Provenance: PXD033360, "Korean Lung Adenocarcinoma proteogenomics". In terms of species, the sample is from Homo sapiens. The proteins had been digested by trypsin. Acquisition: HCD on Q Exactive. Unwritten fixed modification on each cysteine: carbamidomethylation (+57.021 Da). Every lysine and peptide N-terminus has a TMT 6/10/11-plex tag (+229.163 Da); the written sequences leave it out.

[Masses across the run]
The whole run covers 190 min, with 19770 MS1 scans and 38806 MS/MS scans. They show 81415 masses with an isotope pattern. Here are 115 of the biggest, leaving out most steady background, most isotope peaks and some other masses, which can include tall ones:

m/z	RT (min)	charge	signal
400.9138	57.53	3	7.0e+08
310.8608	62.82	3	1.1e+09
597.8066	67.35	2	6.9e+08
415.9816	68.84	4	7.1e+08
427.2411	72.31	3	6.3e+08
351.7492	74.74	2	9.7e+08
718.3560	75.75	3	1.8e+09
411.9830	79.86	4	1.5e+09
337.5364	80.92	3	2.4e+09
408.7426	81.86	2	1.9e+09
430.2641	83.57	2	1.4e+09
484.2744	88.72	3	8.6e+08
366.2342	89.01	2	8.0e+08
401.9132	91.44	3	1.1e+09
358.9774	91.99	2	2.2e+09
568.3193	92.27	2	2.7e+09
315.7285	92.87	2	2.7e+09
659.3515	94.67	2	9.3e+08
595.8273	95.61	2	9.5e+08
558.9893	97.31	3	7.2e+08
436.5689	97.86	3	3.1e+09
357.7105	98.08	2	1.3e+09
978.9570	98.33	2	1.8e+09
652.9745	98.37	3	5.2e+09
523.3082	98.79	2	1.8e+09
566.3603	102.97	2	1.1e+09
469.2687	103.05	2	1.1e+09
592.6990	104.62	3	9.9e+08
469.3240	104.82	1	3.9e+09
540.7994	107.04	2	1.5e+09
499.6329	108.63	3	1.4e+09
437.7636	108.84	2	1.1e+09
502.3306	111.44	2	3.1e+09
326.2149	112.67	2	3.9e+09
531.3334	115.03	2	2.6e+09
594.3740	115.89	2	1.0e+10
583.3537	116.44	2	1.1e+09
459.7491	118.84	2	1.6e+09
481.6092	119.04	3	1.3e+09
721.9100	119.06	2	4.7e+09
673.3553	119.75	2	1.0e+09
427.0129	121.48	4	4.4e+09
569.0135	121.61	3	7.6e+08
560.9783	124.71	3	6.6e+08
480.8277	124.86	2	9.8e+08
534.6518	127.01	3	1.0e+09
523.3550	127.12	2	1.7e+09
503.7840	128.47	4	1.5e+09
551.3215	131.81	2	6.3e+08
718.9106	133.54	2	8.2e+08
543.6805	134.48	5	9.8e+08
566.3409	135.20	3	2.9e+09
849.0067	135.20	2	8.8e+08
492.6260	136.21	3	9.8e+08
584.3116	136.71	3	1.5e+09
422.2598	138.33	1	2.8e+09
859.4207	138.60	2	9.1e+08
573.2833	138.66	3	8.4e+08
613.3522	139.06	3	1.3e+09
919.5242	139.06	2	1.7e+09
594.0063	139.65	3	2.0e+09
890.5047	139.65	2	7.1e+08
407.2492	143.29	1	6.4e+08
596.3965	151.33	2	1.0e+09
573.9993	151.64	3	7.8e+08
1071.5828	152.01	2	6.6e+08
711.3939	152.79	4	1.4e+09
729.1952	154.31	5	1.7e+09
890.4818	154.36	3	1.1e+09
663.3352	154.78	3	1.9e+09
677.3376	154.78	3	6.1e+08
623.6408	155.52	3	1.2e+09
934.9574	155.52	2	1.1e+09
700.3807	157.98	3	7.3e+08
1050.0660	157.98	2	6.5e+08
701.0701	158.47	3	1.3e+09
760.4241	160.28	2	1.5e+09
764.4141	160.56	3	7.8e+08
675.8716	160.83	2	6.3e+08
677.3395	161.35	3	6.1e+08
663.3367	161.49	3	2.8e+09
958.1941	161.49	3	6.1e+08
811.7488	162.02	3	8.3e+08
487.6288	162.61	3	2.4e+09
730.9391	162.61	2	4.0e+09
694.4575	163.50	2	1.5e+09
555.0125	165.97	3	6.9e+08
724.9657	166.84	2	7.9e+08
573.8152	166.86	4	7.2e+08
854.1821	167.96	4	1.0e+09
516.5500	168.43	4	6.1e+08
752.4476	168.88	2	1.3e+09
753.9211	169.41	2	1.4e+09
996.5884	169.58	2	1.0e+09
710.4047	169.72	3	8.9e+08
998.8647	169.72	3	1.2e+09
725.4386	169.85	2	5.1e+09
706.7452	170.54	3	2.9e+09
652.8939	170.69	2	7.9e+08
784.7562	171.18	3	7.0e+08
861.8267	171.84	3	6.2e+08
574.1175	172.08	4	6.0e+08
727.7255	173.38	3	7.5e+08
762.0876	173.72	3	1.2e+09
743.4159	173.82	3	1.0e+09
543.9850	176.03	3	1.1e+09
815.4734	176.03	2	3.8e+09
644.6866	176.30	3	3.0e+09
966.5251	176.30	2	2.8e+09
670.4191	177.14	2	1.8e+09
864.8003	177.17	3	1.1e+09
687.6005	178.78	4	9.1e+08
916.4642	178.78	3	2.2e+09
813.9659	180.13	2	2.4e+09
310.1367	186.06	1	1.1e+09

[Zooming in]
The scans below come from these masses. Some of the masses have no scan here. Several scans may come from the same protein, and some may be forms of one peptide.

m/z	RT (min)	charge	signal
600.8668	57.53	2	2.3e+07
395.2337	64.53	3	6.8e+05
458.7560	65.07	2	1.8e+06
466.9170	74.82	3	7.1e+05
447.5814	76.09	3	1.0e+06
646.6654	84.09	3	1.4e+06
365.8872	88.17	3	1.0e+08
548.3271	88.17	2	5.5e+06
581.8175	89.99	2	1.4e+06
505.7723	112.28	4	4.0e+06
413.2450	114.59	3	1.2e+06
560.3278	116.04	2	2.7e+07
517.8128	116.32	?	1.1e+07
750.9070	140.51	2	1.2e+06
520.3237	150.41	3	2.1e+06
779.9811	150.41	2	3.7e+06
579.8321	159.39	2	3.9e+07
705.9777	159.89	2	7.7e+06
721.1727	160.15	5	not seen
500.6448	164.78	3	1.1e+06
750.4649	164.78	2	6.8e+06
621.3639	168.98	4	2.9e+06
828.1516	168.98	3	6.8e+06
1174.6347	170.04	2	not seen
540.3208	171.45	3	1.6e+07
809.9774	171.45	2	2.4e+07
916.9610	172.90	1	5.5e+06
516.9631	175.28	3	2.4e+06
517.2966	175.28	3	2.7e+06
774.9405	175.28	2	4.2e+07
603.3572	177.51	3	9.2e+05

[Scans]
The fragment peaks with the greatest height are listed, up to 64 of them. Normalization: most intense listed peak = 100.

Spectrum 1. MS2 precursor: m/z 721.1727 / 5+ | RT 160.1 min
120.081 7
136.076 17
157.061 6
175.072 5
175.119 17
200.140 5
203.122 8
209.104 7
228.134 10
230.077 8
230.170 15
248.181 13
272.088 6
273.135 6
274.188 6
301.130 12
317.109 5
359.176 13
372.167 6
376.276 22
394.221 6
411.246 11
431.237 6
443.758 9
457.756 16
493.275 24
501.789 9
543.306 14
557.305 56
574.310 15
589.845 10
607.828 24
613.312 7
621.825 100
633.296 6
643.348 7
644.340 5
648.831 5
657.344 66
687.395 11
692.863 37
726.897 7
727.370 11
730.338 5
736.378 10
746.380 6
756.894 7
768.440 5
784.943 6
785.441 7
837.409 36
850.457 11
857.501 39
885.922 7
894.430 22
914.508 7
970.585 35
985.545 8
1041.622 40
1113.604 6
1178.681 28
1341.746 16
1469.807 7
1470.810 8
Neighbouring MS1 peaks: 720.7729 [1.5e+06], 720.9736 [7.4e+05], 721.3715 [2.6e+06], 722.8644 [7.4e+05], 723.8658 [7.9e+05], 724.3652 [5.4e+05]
Plausible peptides:
#1 RWVNEAQEAASSDNIMVQYHALGLLYHVR with an M+2 precursor, 0.98
From: Coatomer subunit gamma-1 (COPG1, Q9Y678)
Fragment assignments: y1 175.119, y2 274.188, y3 411.246, y4 574.310, y5 687.395, y7 857.501, y8 970.585, y9 1041.622, y10 1178.681, y10 2+ 589.845, y11 1341.746, y12 1469.807, y13 2+ 784.943, y14 2+ 850.457, b5 914.508, b5 2+ 457.756, b6 985.545, b6 2+ 493.275, b7 1113.604, b7 2+ 557.305, b8 2+ 621.825, b9 2+ 657.344, b10 2+ 692.863, b11 2+ 736.378, b13 2+ 837.409, b14 2+ 894.430, y3-NH3 394.221, y12-NH3 2+ 726.897, b4-NH3 768.440, b8-NH3 2+ 613.312, b9-NH3 2+ 648.831, b11-H2O 2+ 727.370, b14-NH3 2+ 885.922, int. SS-H2O 157.061, int. SS 175.072, int. NI-CO 200.140, int. HA 209.104, int. NI 228.134, int. DN 230.077, int. YH-CO 273.135, int. YH 301.130, int. SDN 317.109, int. NIM 359.176, int. YHA 372.167, immonium Y 136.076, intact tag 230.170, y13 2+ isotope 785.441, y12 isotope 1470.810

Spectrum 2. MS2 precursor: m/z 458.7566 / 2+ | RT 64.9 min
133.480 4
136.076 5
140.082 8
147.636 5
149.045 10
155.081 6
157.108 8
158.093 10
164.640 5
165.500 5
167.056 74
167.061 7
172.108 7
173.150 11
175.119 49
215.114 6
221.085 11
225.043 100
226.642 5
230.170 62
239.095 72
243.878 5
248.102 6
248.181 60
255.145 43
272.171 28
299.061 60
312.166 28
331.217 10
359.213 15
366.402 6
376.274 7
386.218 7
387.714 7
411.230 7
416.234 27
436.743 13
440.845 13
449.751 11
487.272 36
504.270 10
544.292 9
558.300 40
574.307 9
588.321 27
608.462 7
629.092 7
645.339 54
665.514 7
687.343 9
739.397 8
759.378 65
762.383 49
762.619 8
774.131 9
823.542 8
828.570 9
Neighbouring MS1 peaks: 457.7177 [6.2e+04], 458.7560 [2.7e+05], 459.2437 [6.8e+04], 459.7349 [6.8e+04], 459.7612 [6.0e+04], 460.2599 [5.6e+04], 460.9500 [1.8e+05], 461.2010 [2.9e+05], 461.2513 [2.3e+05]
Plausible peptides:
#1 EGATGPR, 0.98
From: Caskin-2 (CASKIN2, Q8WXE0)
Fragment assignments: y1 175.119, y2 272.171, y6 558.300, b1 359.213, b2 416.234, b3 487.272, b4 588.321, b5 645.339, y1-H2O 157.108, y1-NH3 158.093, y2-NH3 255.145, y3-NH3 312.166, a1 331.217, parent-H2O 2+ 449.751, intact tag 230.170

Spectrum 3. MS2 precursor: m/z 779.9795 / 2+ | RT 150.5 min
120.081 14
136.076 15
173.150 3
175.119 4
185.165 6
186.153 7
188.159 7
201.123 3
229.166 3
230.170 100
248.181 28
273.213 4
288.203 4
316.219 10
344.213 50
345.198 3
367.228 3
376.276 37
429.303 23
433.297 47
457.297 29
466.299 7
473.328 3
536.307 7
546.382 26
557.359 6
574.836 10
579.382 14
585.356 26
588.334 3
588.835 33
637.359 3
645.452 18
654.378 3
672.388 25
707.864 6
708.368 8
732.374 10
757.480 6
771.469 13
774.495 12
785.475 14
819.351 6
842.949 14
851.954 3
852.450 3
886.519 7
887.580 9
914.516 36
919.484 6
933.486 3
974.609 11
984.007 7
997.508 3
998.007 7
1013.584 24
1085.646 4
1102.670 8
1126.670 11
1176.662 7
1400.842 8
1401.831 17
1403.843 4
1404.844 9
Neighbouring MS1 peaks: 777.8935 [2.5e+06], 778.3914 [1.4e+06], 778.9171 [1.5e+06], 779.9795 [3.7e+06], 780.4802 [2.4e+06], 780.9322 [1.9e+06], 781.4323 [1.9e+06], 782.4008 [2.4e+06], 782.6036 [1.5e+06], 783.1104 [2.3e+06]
Plausible peptides:
#1 NIQSLEVIGK, 0.99
From: Platelet basic protein (PPBP, P02775)
Fragment assignments: y1 376.276, y2 433.297, y3 546.382, y4 645.452, y5 774.495, y6 887.580, y7 974.609, y8 1102.670, b1 344.213, b2 457.297, b3 585.356, b4 672.388, b5 785.475, b6 914.516, b7 1013.584, b8 1126.670, y8-NH3 1085.646, b4-H2O 654.378, a1 316.219, a2 429.303, a3 557.359, a5 757.480, a6 886.519, parent-NH3 2+ 771.469, int. SL 201.123, intact tag 230.170

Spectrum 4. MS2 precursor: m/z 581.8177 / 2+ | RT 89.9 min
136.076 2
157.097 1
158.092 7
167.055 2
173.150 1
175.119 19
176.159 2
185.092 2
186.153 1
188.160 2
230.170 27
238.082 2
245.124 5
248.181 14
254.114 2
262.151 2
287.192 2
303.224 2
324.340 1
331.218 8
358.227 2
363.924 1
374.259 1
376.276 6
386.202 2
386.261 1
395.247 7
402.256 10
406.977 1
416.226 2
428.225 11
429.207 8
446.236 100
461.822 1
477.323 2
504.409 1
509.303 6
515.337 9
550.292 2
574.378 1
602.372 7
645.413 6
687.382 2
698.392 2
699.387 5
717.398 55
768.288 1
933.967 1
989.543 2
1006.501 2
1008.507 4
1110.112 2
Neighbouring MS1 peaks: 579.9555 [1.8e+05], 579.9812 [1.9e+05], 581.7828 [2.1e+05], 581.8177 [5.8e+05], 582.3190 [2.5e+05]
Plausible peptides:
#1 TALSDPSSR, 0.99
From: Probable E3 ubiquitin-protein ligase HERC1 (HERC1, Q15751)
Fragment assignments: y1 175.119, y2 262.151, y4 446.236, b1 331.218, b2 402.256, b3 515.337, b4 602.372, b5 717.398, y1-NH3 158.092, y2-NH3 245.124, y4-H2O 428.225, y4-NH3 429.207, b5-H2O 699.387, a1 303.224, a2 374.259, a4 574.378, int. PS-CO 157.097, int. PS 185.092, intact tag 230.170

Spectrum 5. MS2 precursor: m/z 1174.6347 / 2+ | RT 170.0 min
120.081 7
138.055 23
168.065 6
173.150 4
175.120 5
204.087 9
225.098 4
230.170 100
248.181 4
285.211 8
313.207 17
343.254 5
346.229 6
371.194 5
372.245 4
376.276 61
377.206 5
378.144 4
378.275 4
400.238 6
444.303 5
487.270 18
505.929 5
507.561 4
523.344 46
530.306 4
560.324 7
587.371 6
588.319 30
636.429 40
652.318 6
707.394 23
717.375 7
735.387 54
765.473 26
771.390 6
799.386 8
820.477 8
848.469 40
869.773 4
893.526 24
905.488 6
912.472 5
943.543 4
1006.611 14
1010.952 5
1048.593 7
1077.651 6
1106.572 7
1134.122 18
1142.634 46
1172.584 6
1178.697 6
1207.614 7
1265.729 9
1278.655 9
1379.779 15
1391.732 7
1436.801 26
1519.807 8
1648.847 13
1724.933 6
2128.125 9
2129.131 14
Plausible peptides:
#1 M[+15.9949]SSTFIGNSTAIQELFK, 0.99
From: Tubulin beta-3 chain (TUBB3, Q13509)
Fragment assignments: y1 376.276, y2 523.344, y3 636.429, y4 765.473, y5 893.526, y6 1006.611, y7 1077.651, y8 1178.697, y9 1265.729, y10 1379.779, y11 1436.801, b1 377.206, b4 652.318, b5 799.386, b6 912.472, b2-CH4SO 400.238, b3-CH4SO 487.270, b4-CH4SO 588.319, b5-CH4SO 735.387, b6-CH4SO 848.469, b7-CH4SO 905.488, b9-CH4SO 1106.572, b10-CH4SO 1207.614, b11-CH4SO 1278.655, b12-CH4SO 1391.732, b14-CH4SO 1648.847, a5 771.390, parent-CH4SO 2+ 1142.634, int. IQE 371.194, immonium F 120.081, intact tag 230.170

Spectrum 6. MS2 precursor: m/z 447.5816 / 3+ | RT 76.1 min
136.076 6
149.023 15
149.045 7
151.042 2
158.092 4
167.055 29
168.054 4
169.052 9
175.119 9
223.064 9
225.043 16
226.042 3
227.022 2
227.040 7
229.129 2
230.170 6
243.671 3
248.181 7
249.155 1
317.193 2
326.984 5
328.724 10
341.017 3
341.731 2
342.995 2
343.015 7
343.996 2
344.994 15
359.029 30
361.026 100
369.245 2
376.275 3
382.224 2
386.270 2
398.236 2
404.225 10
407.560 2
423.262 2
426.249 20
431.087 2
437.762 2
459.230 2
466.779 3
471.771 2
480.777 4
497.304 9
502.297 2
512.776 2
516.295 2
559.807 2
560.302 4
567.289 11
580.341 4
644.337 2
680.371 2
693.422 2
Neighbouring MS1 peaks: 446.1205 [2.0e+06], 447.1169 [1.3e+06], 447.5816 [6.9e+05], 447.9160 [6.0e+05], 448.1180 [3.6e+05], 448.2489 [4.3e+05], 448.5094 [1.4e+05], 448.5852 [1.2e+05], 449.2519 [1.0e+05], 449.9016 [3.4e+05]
Plausible peptides:
#1 RQM[+15.9949]IYSAAR, 0.90
From: Protein PRRC1 (PRRC1, Q96M27)
Fragment assignments: y1 175.119, y3 317.193, y4 404.225, y5 567.289, y6 680.371, b1 386.270, b6 2+ 512.776, y1-NH3 158.092, y2-NH3 229.129, b2-NH3 497.304, b2-NH3 2+ 249.155, b3-NH3 644.337, parent-CH4SO 3+ 426.249, immonium Y 136.076, intact tag 230.170

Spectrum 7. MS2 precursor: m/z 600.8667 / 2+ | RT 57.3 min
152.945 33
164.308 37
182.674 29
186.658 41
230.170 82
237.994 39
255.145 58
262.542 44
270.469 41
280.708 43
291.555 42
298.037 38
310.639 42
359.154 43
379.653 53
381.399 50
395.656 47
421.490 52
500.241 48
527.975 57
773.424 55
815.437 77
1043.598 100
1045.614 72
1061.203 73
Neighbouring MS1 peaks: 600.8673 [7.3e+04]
Plausible peptides: no reliable match

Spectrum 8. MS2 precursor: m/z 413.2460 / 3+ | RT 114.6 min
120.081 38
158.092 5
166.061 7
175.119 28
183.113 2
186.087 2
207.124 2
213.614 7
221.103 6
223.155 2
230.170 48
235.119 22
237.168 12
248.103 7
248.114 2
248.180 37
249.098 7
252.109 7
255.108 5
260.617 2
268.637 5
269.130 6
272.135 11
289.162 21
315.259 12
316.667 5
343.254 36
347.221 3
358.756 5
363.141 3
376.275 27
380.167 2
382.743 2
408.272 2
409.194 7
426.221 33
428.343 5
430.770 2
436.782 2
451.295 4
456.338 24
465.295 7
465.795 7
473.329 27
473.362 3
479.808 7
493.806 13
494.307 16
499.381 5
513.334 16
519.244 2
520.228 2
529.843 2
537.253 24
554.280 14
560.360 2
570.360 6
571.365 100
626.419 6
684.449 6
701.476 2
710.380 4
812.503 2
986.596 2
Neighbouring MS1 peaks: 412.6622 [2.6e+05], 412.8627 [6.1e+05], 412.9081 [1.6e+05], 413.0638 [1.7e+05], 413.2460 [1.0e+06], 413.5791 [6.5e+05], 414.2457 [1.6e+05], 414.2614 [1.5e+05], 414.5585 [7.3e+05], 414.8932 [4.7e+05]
Plausible peptides:
#1 LLDGM[+15.9949]SK, 0.80
From: ATR-interacting protein (ATRIP, Q8WXE1), if the peptide is right
Fragment assignments: y1 376.275, b1 343.254, b2 456.338, b3 571.365, y2-H2O 2+ 223.155, a1 315.259, a2 428.343, intact tag 230.170

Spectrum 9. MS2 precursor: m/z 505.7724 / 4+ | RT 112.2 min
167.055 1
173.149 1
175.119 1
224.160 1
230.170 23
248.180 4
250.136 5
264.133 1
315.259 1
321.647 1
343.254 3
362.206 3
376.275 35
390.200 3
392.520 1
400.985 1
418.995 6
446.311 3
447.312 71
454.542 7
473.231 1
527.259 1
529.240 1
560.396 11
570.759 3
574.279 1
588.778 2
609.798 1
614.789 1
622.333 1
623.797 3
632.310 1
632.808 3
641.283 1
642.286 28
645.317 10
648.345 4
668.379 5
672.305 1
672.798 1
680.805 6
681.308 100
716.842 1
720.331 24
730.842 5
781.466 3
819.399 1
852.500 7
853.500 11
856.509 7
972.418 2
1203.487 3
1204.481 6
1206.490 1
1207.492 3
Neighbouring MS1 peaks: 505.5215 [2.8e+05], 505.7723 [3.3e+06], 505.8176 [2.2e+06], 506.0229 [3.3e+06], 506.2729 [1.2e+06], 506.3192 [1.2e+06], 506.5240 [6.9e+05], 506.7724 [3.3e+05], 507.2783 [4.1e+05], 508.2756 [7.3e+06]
Plausible peptides:
#1 CHDFRETADVIAK, 0.99
From: Trafficking protein particle complex subunit 3 (TRAPPC3, O43617)
Fragment assignments: y1 376.275, y2 447.312, y2 2+ 224.160, y3 560.396, b1 390.200, b2 527.259, b2 2+ 264.133, b3 642.286, b3 2+ 321.647, b5 2+ 473.231, b7 3+ 392.520, b8 2+ 623.797, b9 2+ 681.308, b9 3+ 454.542, b10 2+ 730.842, b6-NH3 2+ 529.240, b8-H2O 2+ 614.789, b9-H2O 2+ 672.305, b9-NH3 2+ 672.798, a1 362.206, intact tag 230.170

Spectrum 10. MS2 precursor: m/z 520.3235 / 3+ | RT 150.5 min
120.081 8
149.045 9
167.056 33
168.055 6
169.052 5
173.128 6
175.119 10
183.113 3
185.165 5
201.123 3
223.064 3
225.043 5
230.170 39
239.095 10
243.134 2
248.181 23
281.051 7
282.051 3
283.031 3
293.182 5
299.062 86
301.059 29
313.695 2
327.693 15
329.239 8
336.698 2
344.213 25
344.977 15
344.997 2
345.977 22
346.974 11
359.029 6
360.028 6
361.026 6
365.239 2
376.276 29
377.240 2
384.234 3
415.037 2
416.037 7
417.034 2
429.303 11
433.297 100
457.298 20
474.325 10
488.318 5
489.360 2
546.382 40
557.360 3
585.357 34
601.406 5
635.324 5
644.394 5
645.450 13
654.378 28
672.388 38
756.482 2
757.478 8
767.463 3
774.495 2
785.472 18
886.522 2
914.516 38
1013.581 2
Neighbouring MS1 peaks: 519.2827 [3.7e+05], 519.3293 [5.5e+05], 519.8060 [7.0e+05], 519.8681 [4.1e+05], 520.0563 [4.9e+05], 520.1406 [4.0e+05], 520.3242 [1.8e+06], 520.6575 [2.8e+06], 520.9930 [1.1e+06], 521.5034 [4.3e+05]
Same neutral mass as scan 3, in a different charge state and at about the same time. Recurring here: that scan's b5, b6, b7, y1, y2, y3, y4 and y5.
Plausible peptides:
#1 NIQSLEVIGK, 0.99
From: Platelet basic protein (PPBP, P02775)
Fragment assignments: y1 376.276, y2 433.297, y3 546.382, y4 645.450, y5 774.495, b1 344.213, b2 457.298, b3 585.357, b4 672.388, b5 785.472, b6 914.516, b7 1013.581, y5-H2O 756.482, b4-H2O 654.378, b5-H2O 767.463, a2 429.303, a3 557.360, a4 644.394, a5 757.478, a6 886.522, int. SL-CO 173.128, int. SL-H2O 183.113, int. SL 201.123, int. LE 243.134, intact tag 230.170

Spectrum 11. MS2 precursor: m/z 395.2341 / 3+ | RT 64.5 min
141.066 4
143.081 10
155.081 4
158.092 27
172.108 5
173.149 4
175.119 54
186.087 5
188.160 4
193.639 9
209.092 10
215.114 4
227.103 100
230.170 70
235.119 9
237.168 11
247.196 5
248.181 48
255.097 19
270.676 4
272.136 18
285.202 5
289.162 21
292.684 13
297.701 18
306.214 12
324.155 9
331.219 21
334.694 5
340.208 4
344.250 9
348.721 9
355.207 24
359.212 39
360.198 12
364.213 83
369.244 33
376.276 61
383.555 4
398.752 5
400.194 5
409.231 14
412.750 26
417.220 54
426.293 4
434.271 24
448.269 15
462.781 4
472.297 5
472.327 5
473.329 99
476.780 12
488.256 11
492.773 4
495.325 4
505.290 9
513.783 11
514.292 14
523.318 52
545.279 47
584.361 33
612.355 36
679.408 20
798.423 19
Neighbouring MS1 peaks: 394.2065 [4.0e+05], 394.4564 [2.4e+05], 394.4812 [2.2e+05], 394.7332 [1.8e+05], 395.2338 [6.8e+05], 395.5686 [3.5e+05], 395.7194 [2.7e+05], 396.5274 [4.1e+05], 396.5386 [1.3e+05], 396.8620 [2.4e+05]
Plausible peptides:
#1 RPGVGAGAGGR, 0.99
From: Transmembrane protein 214 (TMEM214, Q6NUQ4)
Fragment assignments: y1 175.119, y3 289.162, y4 360.198, y5 417.220, y6 488.256, y7 545.279, y10 798.423, b1 2+ 193.639, b3 2+ 270.676, b5 2+ 348.721, b7 2+ 412.750, b8 2+ 448.269, b9 2+ 476.780, b10 2+ 505.290, y1-NH3 158.092, y2-NH3 215.114, y3-NH3 272.136, y5-NH3 400.194, b3-NH3 523.318, b5-NH3 679.408, b5-NH3 2+ 340.208, int. GAG 186.087, intact tag 230.170

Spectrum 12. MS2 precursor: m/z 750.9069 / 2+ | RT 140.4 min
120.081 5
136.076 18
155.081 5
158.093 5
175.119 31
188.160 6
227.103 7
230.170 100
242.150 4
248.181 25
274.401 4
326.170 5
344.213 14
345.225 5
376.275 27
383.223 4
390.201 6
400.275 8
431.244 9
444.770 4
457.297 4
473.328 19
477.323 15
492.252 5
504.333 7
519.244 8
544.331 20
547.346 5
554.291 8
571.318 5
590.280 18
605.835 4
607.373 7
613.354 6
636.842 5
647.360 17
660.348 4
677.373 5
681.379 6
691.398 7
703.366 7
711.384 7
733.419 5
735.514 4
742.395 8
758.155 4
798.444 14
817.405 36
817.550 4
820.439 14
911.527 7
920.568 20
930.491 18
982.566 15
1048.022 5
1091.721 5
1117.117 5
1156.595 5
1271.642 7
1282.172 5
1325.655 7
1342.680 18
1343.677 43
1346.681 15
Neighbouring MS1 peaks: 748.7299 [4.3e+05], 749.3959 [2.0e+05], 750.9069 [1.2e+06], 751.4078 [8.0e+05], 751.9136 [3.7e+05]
Plausible peptides:
#1 CEALNLPEVAR, 0.99
From: UDP-glucose 6-dehydrogenase (UGDH, O60701)
Fragment assignments: y1 175.119, y3 345.225, y5 571.318, y7 798.444, y8 911.527, y9 982.566, b1 390.201, b2 519.244, b3 590.280, b4 703.366, b5 817.405, b6 930.491, b8 1156.595, y1-NH3 158.093, y5-NH3 554.291, parent-NH3 2+ 742.395, int. PEV 326.170, intact tag 230.170

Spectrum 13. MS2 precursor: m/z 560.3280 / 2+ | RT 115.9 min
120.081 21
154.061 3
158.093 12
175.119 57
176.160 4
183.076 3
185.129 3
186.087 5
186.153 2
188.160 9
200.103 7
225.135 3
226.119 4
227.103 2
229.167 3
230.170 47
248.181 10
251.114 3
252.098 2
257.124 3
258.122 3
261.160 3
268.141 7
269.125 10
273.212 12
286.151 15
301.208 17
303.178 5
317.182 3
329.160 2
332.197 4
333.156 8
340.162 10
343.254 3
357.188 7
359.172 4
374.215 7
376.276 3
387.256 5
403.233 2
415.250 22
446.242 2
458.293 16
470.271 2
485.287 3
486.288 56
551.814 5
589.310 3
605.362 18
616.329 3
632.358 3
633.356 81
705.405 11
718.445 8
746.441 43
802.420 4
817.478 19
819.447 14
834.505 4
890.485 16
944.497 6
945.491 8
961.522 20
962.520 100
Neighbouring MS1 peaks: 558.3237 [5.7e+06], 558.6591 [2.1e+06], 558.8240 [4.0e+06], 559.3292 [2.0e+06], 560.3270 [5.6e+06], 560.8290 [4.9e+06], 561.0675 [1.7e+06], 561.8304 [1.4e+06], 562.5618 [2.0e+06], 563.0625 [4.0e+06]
Plausible peptides:
#1 ANAFLAQR, 0.99
From: UDP-glucose 6-dehydrogenase (UGDH, O60701)
Fragment assignments: y1 175.119, y2 303.178, y3 374.215, y6 705.405, y7 819.447, b1 301.208, b2 415.250, b3 486.288, b4 633.356, b5 746.441, b6 817.478, y1-NH3 158.093, y2-NH3 286.151, y3-NH3 357.188, y4-NH3 470.271, y7-NH3 802.420, b4-NH3 616.329, a1 273.212, a2 387.256, a3 458.293, a4 605.362, a5 718.445, parent-NH3 2+ 551.814, int. LA 185.129, int. NA 186.087, int. AQ 200.103, int. FL 261.160, int. AFL 332.197, int. NAF 333.156, int. AFLA 403.233, int. NAFL 446.242, immonium F 120.081, intact tag 230.170

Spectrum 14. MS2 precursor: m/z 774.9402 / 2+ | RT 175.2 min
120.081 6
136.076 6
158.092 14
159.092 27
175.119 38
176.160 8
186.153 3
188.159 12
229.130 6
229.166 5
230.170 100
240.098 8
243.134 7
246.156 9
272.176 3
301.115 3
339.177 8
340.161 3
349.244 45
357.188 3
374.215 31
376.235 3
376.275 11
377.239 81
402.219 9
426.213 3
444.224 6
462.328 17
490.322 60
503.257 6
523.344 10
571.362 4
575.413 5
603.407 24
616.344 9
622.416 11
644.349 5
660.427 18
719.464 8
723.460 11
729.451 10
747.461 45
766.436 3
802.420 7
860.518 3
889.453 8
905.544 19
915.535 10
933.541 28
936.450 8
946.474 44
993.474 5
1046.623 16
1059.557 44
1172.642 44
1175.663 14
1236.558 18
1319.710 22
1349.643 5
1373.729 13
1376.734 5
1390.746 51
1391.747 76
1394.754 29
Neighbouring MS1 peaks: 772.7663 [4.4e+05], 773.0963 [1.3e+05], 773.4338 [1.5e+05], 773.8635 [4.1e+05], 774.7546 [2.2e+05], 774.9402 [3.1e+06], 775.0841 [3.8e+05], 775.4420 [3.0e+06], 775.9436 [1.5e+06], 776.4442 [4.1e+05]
Plausible peptides:
#1 FLLGSWLEQAR, 0.99
From: Alpha-N-acetylglucosaminidase (NAGLU, P54802)
Fragment assignments: y1 175.119, y2 246.156, y3 374.215, y4 503.257, y5 616.344, y6 802.420, y7 889.453, y8 946.474, y9 1059.557, y10 1172.642, b1 377.239, b2 490.322, b3 603.407, b4 660.427, b5 747.461, b6 933.541, b7 1046.623, b8 1175.663, y1-NH3 158.092, y2-NH3 229.130, y3-NH3 357.188, b5-H2O 729.451, b6-H2O 915.535, a1 349.244, a2 462.328, a3 575.413, a5 719.464, a6 905.544, int. LE 243.134, int. LGSW 444.224, immonium F 120.081, immonium W 159.092, intact tag 230.170
Probable co-eluting peptide: GDLEEYGQDLLHTVFK [z=3] - y1 376.275, b2 402.219, y2 523.344, y3 622.416, b4 644.349, y4 723.460, y5 860.518, b6 936.450, b7 993.474, b9 1236.558, b10 1349.643

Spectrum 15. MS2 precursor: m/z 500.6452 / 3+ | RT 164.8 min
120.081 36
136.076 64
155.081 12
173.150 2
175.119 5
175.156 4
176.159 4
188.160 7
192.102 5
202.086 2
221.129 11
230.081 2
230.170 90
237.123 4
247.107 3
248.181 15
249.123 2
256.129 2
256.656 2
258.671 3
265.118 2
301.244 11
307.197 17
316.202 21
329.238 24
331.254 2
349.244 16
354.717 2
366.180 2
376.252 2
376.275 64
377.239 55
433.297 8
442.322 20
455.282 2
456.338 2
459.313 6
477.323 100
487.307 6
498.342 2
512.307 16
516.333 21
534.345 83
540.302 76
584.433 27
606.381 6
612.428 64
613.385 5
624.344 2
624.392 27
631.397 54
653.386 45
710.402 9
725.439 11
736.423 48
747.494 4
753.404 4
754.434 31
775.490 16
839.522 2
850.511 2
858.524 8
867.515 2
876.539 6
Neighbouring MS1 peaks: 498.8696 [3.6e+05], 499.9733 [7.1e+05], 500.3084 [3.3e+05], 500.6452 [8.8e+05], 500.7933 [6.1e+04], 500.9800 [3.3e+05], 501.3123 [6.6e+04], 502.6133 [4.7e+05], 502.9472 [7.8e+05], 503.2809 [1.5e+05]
Plausible peptides:
#1 VLGIYTFTK, 0.99
From: E3 ubiquitin-protein ligase UBR4 (UBR4, Q5T4S7)
Fragment assignments: y1 376.275, y2 477.323, y3 624.392, y4 725.439, b1 329.238, b2 442.322, b4 612.428, b5 775.490, b6 876.539, y2-H2O 459.313, y3-H2O 606.381, b6-H2O 858.524, a1 301.244, a4 584.433, a5 747.494, immonium F 120.081, immonium Y 136.076, intact tag 230.170

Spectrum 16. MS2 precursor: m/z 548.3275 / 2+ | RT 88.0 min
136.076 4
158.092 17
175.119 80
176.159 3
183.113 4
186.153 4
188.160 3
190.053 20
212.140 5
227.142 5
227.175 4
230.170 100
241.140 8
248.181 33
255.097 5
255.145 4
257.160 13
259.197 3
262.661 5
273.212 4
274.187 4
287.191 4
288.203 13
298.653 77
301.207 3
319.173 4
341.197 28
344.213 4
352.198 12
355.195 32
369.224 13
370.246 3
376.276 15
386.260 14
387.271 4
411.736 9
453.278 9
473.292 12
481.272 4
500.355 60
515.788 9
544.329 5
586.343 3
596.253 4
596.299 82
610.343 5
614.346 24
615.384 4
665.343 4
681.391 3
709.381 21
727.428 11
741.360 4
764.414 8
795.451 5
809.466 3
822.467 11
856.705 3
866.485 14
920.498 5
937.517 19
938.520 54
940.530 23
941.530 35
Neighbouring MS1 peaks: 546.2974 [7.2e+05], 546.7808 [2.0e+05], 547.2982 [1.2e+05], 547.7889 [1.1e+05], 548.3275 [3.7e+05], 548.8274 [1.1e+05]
Plausible peptides:
#1 GGHDILVR, 0.99
From: Coatomer subunit gamma-1 (COPG1, Q9Y678)
Fragment assignments: y1 175.119, y2 274.187, y3 387.271, y4 500.355, y5 615.384, y7 809.466, b1 287.191, b2 344.213, b3 481.272, b4 596.299, b4 2+ 298.653, b5 709.381, b5 2+ 355.195, b6 822.467, b6 2+ 411.736, y1-NH3 158.092, y2-NH3 257.160, y3-NH3 370.246, a1 259.197, a3 453.278, a5 681.391, int. IL 227.175, intact tag 230.170

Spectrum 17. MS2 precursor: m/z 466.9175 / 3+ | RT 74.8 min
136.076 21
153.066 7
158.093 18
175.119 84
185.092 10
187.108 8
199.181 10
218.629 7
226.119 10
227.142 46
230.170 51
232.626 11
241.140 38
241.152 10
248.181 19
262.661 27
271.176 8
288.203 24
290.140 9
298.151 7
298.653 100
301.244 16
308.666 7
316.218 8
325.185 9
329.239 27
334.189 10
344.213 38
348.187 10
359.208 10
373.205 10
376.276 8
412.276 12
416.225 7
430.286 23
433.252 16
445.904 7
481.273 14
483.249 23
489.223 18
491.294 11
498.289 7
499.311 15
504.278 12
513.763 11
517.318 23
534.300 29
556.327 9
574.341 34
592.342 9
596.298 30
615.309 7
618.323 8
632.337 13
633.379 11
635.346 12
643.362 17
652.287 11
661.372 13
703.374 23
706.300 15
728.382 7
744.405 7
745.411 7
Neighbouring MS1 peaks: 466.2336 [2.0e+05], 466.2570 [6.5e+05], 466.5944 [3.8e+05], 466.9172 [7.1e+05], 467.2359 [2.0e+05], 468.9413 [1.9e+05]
Plausible peptides:
#1 NHDVAQSEIR with an M+1 precursor, 0.99
From: Probable E3 ubiquitin-protein ligase HERC1 (HERC1, Q15751)
Fragment assignments: y1 175.119, y2 288.203, y4 504.278, y5 632.337, y6 703.374, b1 344.213, b2 481.273, b2 2+ 241.140, b3 596.298, b3 2+ 298.653, b4 2+ 348.187, y1-NH3 158.093, y2-NH3 271.176, y5-NH3 615.309, b2-NH3 2+ 232.626, b3-NH3 2+ 290.140, a1 316.218, intact tag 230.170

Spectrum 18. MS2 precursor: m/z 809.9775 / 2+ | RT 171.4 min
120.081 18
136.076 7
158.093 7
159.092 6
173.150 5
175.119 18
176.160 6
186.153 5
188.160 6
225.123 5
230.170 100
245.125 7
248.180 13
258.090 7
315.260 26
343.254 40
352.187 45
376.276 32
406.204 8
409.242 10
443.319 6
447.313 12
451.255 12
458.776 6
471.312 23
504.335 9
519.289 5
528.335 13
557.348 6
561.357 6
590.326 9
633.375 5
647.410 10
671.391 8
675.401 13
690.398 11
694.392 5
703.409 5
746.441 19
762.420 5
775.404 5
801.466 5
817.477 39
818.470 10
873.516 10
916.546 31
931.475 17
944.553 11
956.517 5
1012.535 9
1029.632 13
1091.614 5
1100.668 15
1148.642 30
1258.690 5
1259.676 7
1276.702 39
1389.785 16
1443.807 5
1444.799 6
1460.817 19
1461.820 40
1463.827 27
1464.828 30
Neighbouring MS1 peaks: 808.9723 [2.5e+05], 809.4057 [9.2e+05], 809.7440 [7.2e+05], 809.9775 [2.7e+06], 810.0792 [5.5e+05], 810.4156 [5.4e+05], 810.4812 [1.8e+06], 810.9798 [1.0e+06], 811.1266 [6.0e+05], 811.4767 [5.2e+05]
Plausible peptides:
#1 LQGFAAVLAIGSSR, 0.99
From: E3 ubiquitin-protein ligase UBR4 (UBR4, Q5T4S7)
Fragment assignments: y1 175.119, y4 406.204, y5 519.289, y6 590.326, y7 703.409, y9 873.516, y10 944.553, y11 1091.614, y12 1148.642, y13 1276.702, b1 343.254, b2 471.312, b3 528.335, b4 675.401, b5 746.441, b6 817.477, b7 916.546, b8 1029.632, b9 1100.668, y1-NH3 158.093, y2-NH3 245.125, y13-H2O 1258.690, y13-NH3 1259.676, a1 315.260, a2 443.319, a4 647.410, parent-NH3 2+ 801.466, immonium F 120.081, intact tag 230.170

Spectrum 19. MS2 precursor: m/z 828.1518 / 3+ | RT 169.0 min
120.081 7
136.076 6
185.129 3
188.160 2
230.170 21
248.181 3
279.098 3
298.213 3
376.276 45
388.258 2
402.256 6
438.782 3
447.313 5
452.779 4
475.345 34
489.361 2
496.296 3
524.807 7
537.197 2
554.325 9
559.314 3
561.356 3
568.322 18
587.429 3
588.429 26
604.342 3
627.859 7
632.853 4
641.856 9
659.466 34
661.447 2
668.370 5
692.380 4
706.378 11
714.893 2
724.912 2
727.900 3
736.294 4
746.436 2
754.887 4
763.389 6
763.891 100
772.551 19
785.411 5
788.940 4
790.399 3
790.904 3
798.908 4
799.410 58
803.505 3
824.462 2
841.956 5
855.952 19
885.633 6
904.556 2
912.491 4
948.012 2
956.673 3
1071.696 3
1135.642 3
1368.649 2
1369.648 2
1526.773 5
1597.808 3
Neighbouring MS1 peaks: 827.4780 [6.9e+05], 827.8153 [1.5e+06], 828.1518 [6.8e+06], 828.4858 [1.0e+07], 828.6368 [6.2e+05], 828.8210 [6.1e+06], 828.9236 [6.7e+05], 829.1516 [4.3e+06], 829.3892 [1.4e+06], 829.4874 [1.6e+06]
Plausible peptides:
#1 KSETSGSFEDALLAIVK, 0.99
From: Annexin A4 (ANXA4, P09525)
Fragment assignments: y1 376.276, y2 475.345, y3 588.429, y4 659.466, y5 772.551, y6 885.633, y7 956.673, y8 1071.696, y12 2+ 746.436, b1 587.429, b3 803.505, b3 2+ 402.256, b4 904.556, b4 2+ 452.779, b5 2+ 496.296, b6 2+ 524.807, b7 1135.642, b7 2+ 568.322, b8 2+ 641.856, b9 2+ 706.378, b10 1526.773, b10 2+ 763.891, b11 1597.808, b11 2+ 799.410, b12 2+ 855.952, b13 2+ 912.491, b14 2+ 948.012, b7-H2O 2+ 559.314, b8-H2O 2+ 632.853, b10-H2O 2+ 754.887, b11-H2O 2+ 790.399, b11-NH3 2+ 790.904, int. AL 185.129, int. ALL 298.213, immonium F 120.081, intact tag 230.170

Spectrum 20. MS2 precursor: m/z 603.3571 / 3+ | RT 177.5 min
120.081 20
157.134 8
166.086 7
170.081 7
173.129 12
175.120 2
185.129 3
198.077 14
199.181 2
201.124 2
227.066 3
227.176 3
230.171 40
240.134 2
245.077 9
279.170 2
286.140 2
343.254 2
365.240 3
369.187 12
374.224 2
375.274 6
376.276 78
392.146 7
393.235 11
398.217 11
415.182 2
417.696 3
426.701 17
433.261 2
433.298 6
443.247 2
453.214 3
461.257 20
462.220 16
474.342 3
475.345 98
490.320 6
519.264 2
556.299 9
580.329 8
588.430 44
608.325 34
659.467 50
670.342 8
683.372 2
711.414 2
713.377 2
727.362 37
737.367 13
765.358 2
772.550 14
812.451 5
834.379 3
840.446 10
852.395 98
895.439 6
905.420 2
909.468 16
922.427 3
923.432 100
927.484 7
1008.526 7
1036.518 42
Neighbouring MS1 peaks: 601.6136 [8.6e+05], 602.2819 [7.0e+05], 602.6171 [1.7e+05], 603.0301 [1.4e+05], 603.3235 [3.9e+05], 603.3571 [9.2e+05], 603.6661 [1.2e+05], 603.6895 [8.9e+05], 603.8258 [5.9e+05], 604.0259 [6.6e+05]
Compared with scan 19, the neutral mass is about 674.38 Da lighter. Recurring here: that scan's y1, y2, y3, y4 and y5. Moved by the same mass: scan 19's b7 to 461.257 (b3 here), b10 to 852.395 (b6 here), b11 to 923.432 (b7 here).
Plausible peptides:
#1 SGSFEDALLAIVK, 0.99
From: Annexin A4 (ANXA4, P09525)
Fragment assignments: y1 376.276, y2 475.345, y3 588.430, y4 659.467, y5 772.550, b2 374.224, b3 461.257, b4 608.325, b5 737.367, b6 852.395, b7 923.432, b8 1036.518, b3-H2O 443.247, b6-H2O 834.379, b7-H2O 905.420, a3 433.261, a4 580.329, a7 895.439, a8 1008.526, int. AL-CO 157.134, int. AL 185.129, int. LL-CO 199.181, int. ED-H2O 227.066, int. LL 227.176, int. ED 245.077, int. FED 392.146, immonium F 120.081, intact tag 230.171

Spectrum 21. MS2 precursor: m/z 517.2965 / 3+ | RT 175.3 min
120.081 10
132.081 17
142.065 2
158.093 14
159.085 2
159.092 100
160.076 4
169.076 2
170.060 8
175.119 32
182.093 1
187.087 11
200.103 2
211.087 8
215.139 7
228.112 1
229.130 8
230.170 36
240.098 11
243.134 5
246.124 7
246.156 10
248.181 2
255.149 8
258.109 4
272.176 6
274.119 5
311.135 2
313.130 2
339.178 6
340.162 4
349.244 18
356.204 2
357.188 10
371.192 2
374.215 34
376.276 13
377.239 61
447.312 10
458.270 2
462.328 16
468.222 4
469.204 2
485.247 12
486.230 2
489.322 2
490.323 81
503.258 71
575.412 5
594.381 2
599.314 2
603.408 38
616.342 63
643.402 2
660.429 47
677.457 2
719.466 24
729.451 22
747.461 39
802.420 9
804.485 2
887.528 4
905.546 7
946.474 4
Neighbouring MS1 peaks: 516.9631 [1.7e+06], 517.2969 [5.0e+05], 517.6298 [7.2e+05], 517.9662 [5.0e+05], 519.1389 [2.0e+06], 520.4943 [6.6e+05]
Plausible peptides:
#1 FLLGSWLEQAR with an M+1 precursor, 0.99
From: Alpha-N-acetylglucosaminidase (NAGLU, P54802)
Fragment assignments: y1 175.119, y2 246.156, y3 374.215, y4 503.258, y5 616.342, y6 802.420, y8 946.474, b1 377.239, b2 490.323, b3 603.408, b4 660.429, b5 747.461, y1-NH3 158.093, y2-NH3 229.130, y3-H2O 356.204, y3-NH3 357.188, y4-H2O 485.247, y4-NH3 486.230, y5-NH3 599.314, b5-H2O 729.451, a1 349.244, a2 462.328, a3 575.412, a5 719.466, int. QA 200.103, int. LE-CO 215.139, int. EQ-H2O 240.098, int. LE 243.134, int. SW-CO 246.124, int. EQ 258.109, int. SW 274.119, int. LEQ 371.192, immonium F 120.081, immonium W 159.092, intact tag 230.170

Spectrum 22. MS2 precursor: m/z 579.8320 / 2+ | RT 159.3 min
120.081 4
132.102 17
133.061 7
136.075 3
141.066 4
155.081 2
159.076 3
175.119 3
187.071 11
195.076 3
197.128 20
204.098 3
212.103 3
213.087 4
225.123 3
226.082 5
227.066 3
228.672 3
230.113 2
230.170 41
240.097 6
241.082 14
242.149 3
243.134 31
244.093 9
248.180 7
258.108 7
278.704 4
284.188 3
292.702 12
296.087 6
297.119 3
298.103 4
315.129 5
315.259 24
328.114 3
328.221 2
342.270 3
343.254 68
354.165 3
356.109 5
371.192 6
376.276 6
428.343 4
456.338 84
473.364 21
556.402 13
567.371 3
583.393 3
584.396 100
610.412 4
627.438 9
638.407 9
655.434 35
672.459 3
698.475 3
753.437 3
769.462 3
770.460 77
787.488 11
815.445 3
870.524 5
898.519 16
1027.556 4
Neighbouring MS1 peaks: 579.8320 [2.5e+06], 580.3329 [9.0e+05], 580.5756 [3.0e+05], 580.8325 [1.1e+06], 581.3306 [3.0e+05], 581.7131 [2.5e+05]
Plausible peptides:
#1 ILQADQEL, 0.99
From: Apolipoprotein L1 (APOL1, O14791)
Fragment assignments: y1 132.102, b1 343.254, b2 456.338, b3 584.396, b4 655.434, b5 770.460, b6 898.519, b7 1027.556, y2-H2O 243.134, y3-H2O 371.192, b3-NH3 567.371, b4-NH3 638.407, b5-NH3 753.437, a1 315.259, a2 428.343, a3 556.402, a4 627.438, a6 870.524, int. AD-CO 159.076, int. AD 187.071, int. QE-CO 230.113, int. QE-H2O 240.097, int. LQ 242.149, int. DQ 244.093, int. QE 258.108, int. QAD 315.129, intact tag 230.170

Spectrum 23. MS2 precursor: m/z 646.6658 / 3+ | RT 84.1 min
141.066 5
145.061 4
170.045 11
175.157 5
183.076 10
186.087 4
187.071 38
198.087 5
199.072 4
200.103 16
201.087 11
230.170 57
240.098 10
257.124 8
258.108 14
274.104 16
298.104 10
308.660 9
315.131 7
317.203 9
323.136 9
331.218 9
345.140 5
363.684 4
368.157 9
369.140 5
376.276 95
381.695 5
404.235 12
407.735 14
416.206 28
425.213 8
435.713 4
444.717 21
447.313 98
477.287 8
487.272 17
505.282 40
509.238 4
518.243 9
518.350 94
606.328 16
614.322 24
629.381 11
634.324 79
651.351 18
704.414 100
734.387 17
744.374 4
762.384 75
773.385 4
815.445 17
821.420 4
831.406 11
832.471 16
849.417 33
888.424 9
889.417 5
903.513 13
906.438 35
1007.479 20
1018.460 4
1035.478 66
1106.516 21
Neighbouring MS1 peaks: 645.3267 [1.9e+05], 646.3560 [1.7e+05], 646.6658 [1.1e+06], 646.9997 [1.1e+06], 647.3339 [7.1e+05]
Plausible peptides:
#1 SSTEQSGEAQGEAAK, 0.99
From: cAMP-dependent protein kinase inhibitor alpha (PKIA, P61925)
Fragment assignments: y1 376.276, y2 447.313, y3 518.350, y5 704.414, y6 832.471, y7 903.513, b1 317.203, b2 404.235, b3 505.282, b4 634.324, b5 762.384, b6 849.417, b7 906.438, b8 1035.478, b9 1106.516, y4-H2O 629.381, y6-NH3 815.445, y6-H2O 2+ 407.735, b3-H2O 487.272, b5-H2O 744.374, b6-H2O 831.406, b7-H2O 888.424, b7-NH3 889.417, b8-NH3 1018.460, a3 477.287, a4 606.328, a5 734.387, a6 821.420, a8 1007.479, int. SG 145.061, int. EA-H2O 183.076, int. QG 186.087, int. GE 187.071, int. AQ 200.103, int. EA 201.087, int. EQ-H2O 240.098, int. AQG 257.124, int. EQ 258.108, int. SGE 274.104, int. QGE 315.131, int. EQS 345.140, intact tag 230.170

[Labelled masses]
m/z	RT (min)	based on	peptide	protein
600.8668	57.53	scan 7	unknown	-
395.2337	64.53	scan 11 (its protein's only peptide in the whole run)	RPGVGAGAGGR	TMEM214 (rests on one peptide)
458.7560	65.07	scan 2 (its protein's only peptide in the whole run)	EGATGPR	CASKIN2 (rests on one peptide)
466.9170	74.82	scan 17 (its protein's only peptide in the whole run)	NHDVAQSEIR with an M+1 precursor	HERC1 (rests on one peptide)
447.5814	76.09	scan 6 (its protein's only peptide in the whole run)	RQM[+15.9949]IYSAAR	PRRC1 (rests on one peptide)
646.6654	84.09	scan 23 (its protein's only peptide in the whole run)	SSTEQSGEAQGEAAK	PKIA (rests on one peptide)
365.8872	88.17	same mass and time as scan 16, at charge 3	GGHDILVR	COPG1
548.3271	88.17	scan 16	GGHDILVR	COPG1
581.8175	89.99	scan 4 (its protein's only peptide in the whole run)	TALSDPSSR	HERC1 (rests on one peptide)
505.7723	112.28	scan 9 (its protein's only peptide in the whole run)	CHDFRETADVIAK	TRAPPC3 (rests on one peptide)
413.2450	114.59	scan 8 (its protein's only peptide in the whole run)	LLDGM[+15.9949]SK (uncertain)	ATRIP, if the peptide is right (rests on one peptide)
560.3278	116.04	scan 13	ANAFLAQR	UGDH
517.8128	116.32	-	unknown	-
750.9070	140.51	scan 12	CEALNLPEVAR	UGDH
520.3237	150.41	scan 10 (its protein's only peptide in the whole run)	NIQSLEVIGK	PPBP (rests on one peptide)
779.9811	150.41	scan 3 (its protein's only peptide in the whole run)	NIQSLEVIGK	PPBP (rests on one peptide)
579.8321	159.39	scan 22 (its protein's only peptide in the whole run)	ILQADQEL	APOL1 (rests on one peptide)
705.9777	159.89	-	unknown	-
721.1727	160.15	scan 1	RWVNEAQEAASSDNIMVQYHALGLLYHVR with an M+2 precursor	COPG1
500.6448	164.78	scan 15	VLGIYTFTK	UBR4
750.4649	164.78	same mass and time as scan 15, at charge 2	VLGIYTFTK	UBR4
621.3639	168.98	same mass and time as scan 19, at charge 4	KSETSGSFEDALLAIVK	ANXA4
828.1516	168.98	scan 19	KSETSGSFEDALLAIVK	ANXA4
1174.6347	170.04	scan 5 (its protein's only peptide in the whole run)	M[+15.9949]SSTFIGNSTAIQELFK	TUBB3 (rests on one peptide)
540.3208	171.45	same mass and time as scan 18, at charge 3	LQGFAAVLAIGSSR	UBR4
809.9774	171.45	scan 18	LQGFAAVLAIGSSR	UBR4
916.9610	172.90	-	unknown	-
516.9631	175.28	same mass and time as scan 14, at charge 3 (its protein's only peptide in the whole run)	FLLGSWLEQAR	NAGLU (rests on one peptide)
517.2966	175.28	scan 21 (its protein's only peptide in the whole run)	FLLGSWLEQAR with an M+1 precursor	NAGLU (rests on one peptide)
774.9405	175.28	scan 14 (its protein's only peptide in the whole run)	FLLGSWLEQAR	NAGLU (rests on one peptide)
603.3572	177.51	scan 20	SGSFEDALLAIVK	ANXA4

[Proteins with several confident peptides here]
- Scans 1 and 16: 2 peptides of Coatomer subunit gamma-1 (COPG1, Q9Y678). These scans cover residues 176-204 and 836-843 of its 874 residues.
- Scans 4 and 17: 2 peptides of Probable E3 ubiquitin-protein ligase HERC1 (HERC1, Q15751). These scans cover residues 2495-2504 and 2735-2743 of its 4861 residues.
- Scans 12 and 13: 2 peptides of UDP-glucose 6-dehydrogenase (UGDH, O60701). These scans cover residues 223-230 and 288-298 of its 494 residues.
- Scans 15 and 18: 2 peptides of E3 ubiquitin-protein ligase UBR4 (UBR4, Q5T4S7). These scans cover residues 1195-1208 and 4852-4860 of its 5183 residues.
- Scans 19 and 20: 2 peptides of Annexin A4 (ANXA4, P09525). These scans cover residues 225-241 of its 319 residues.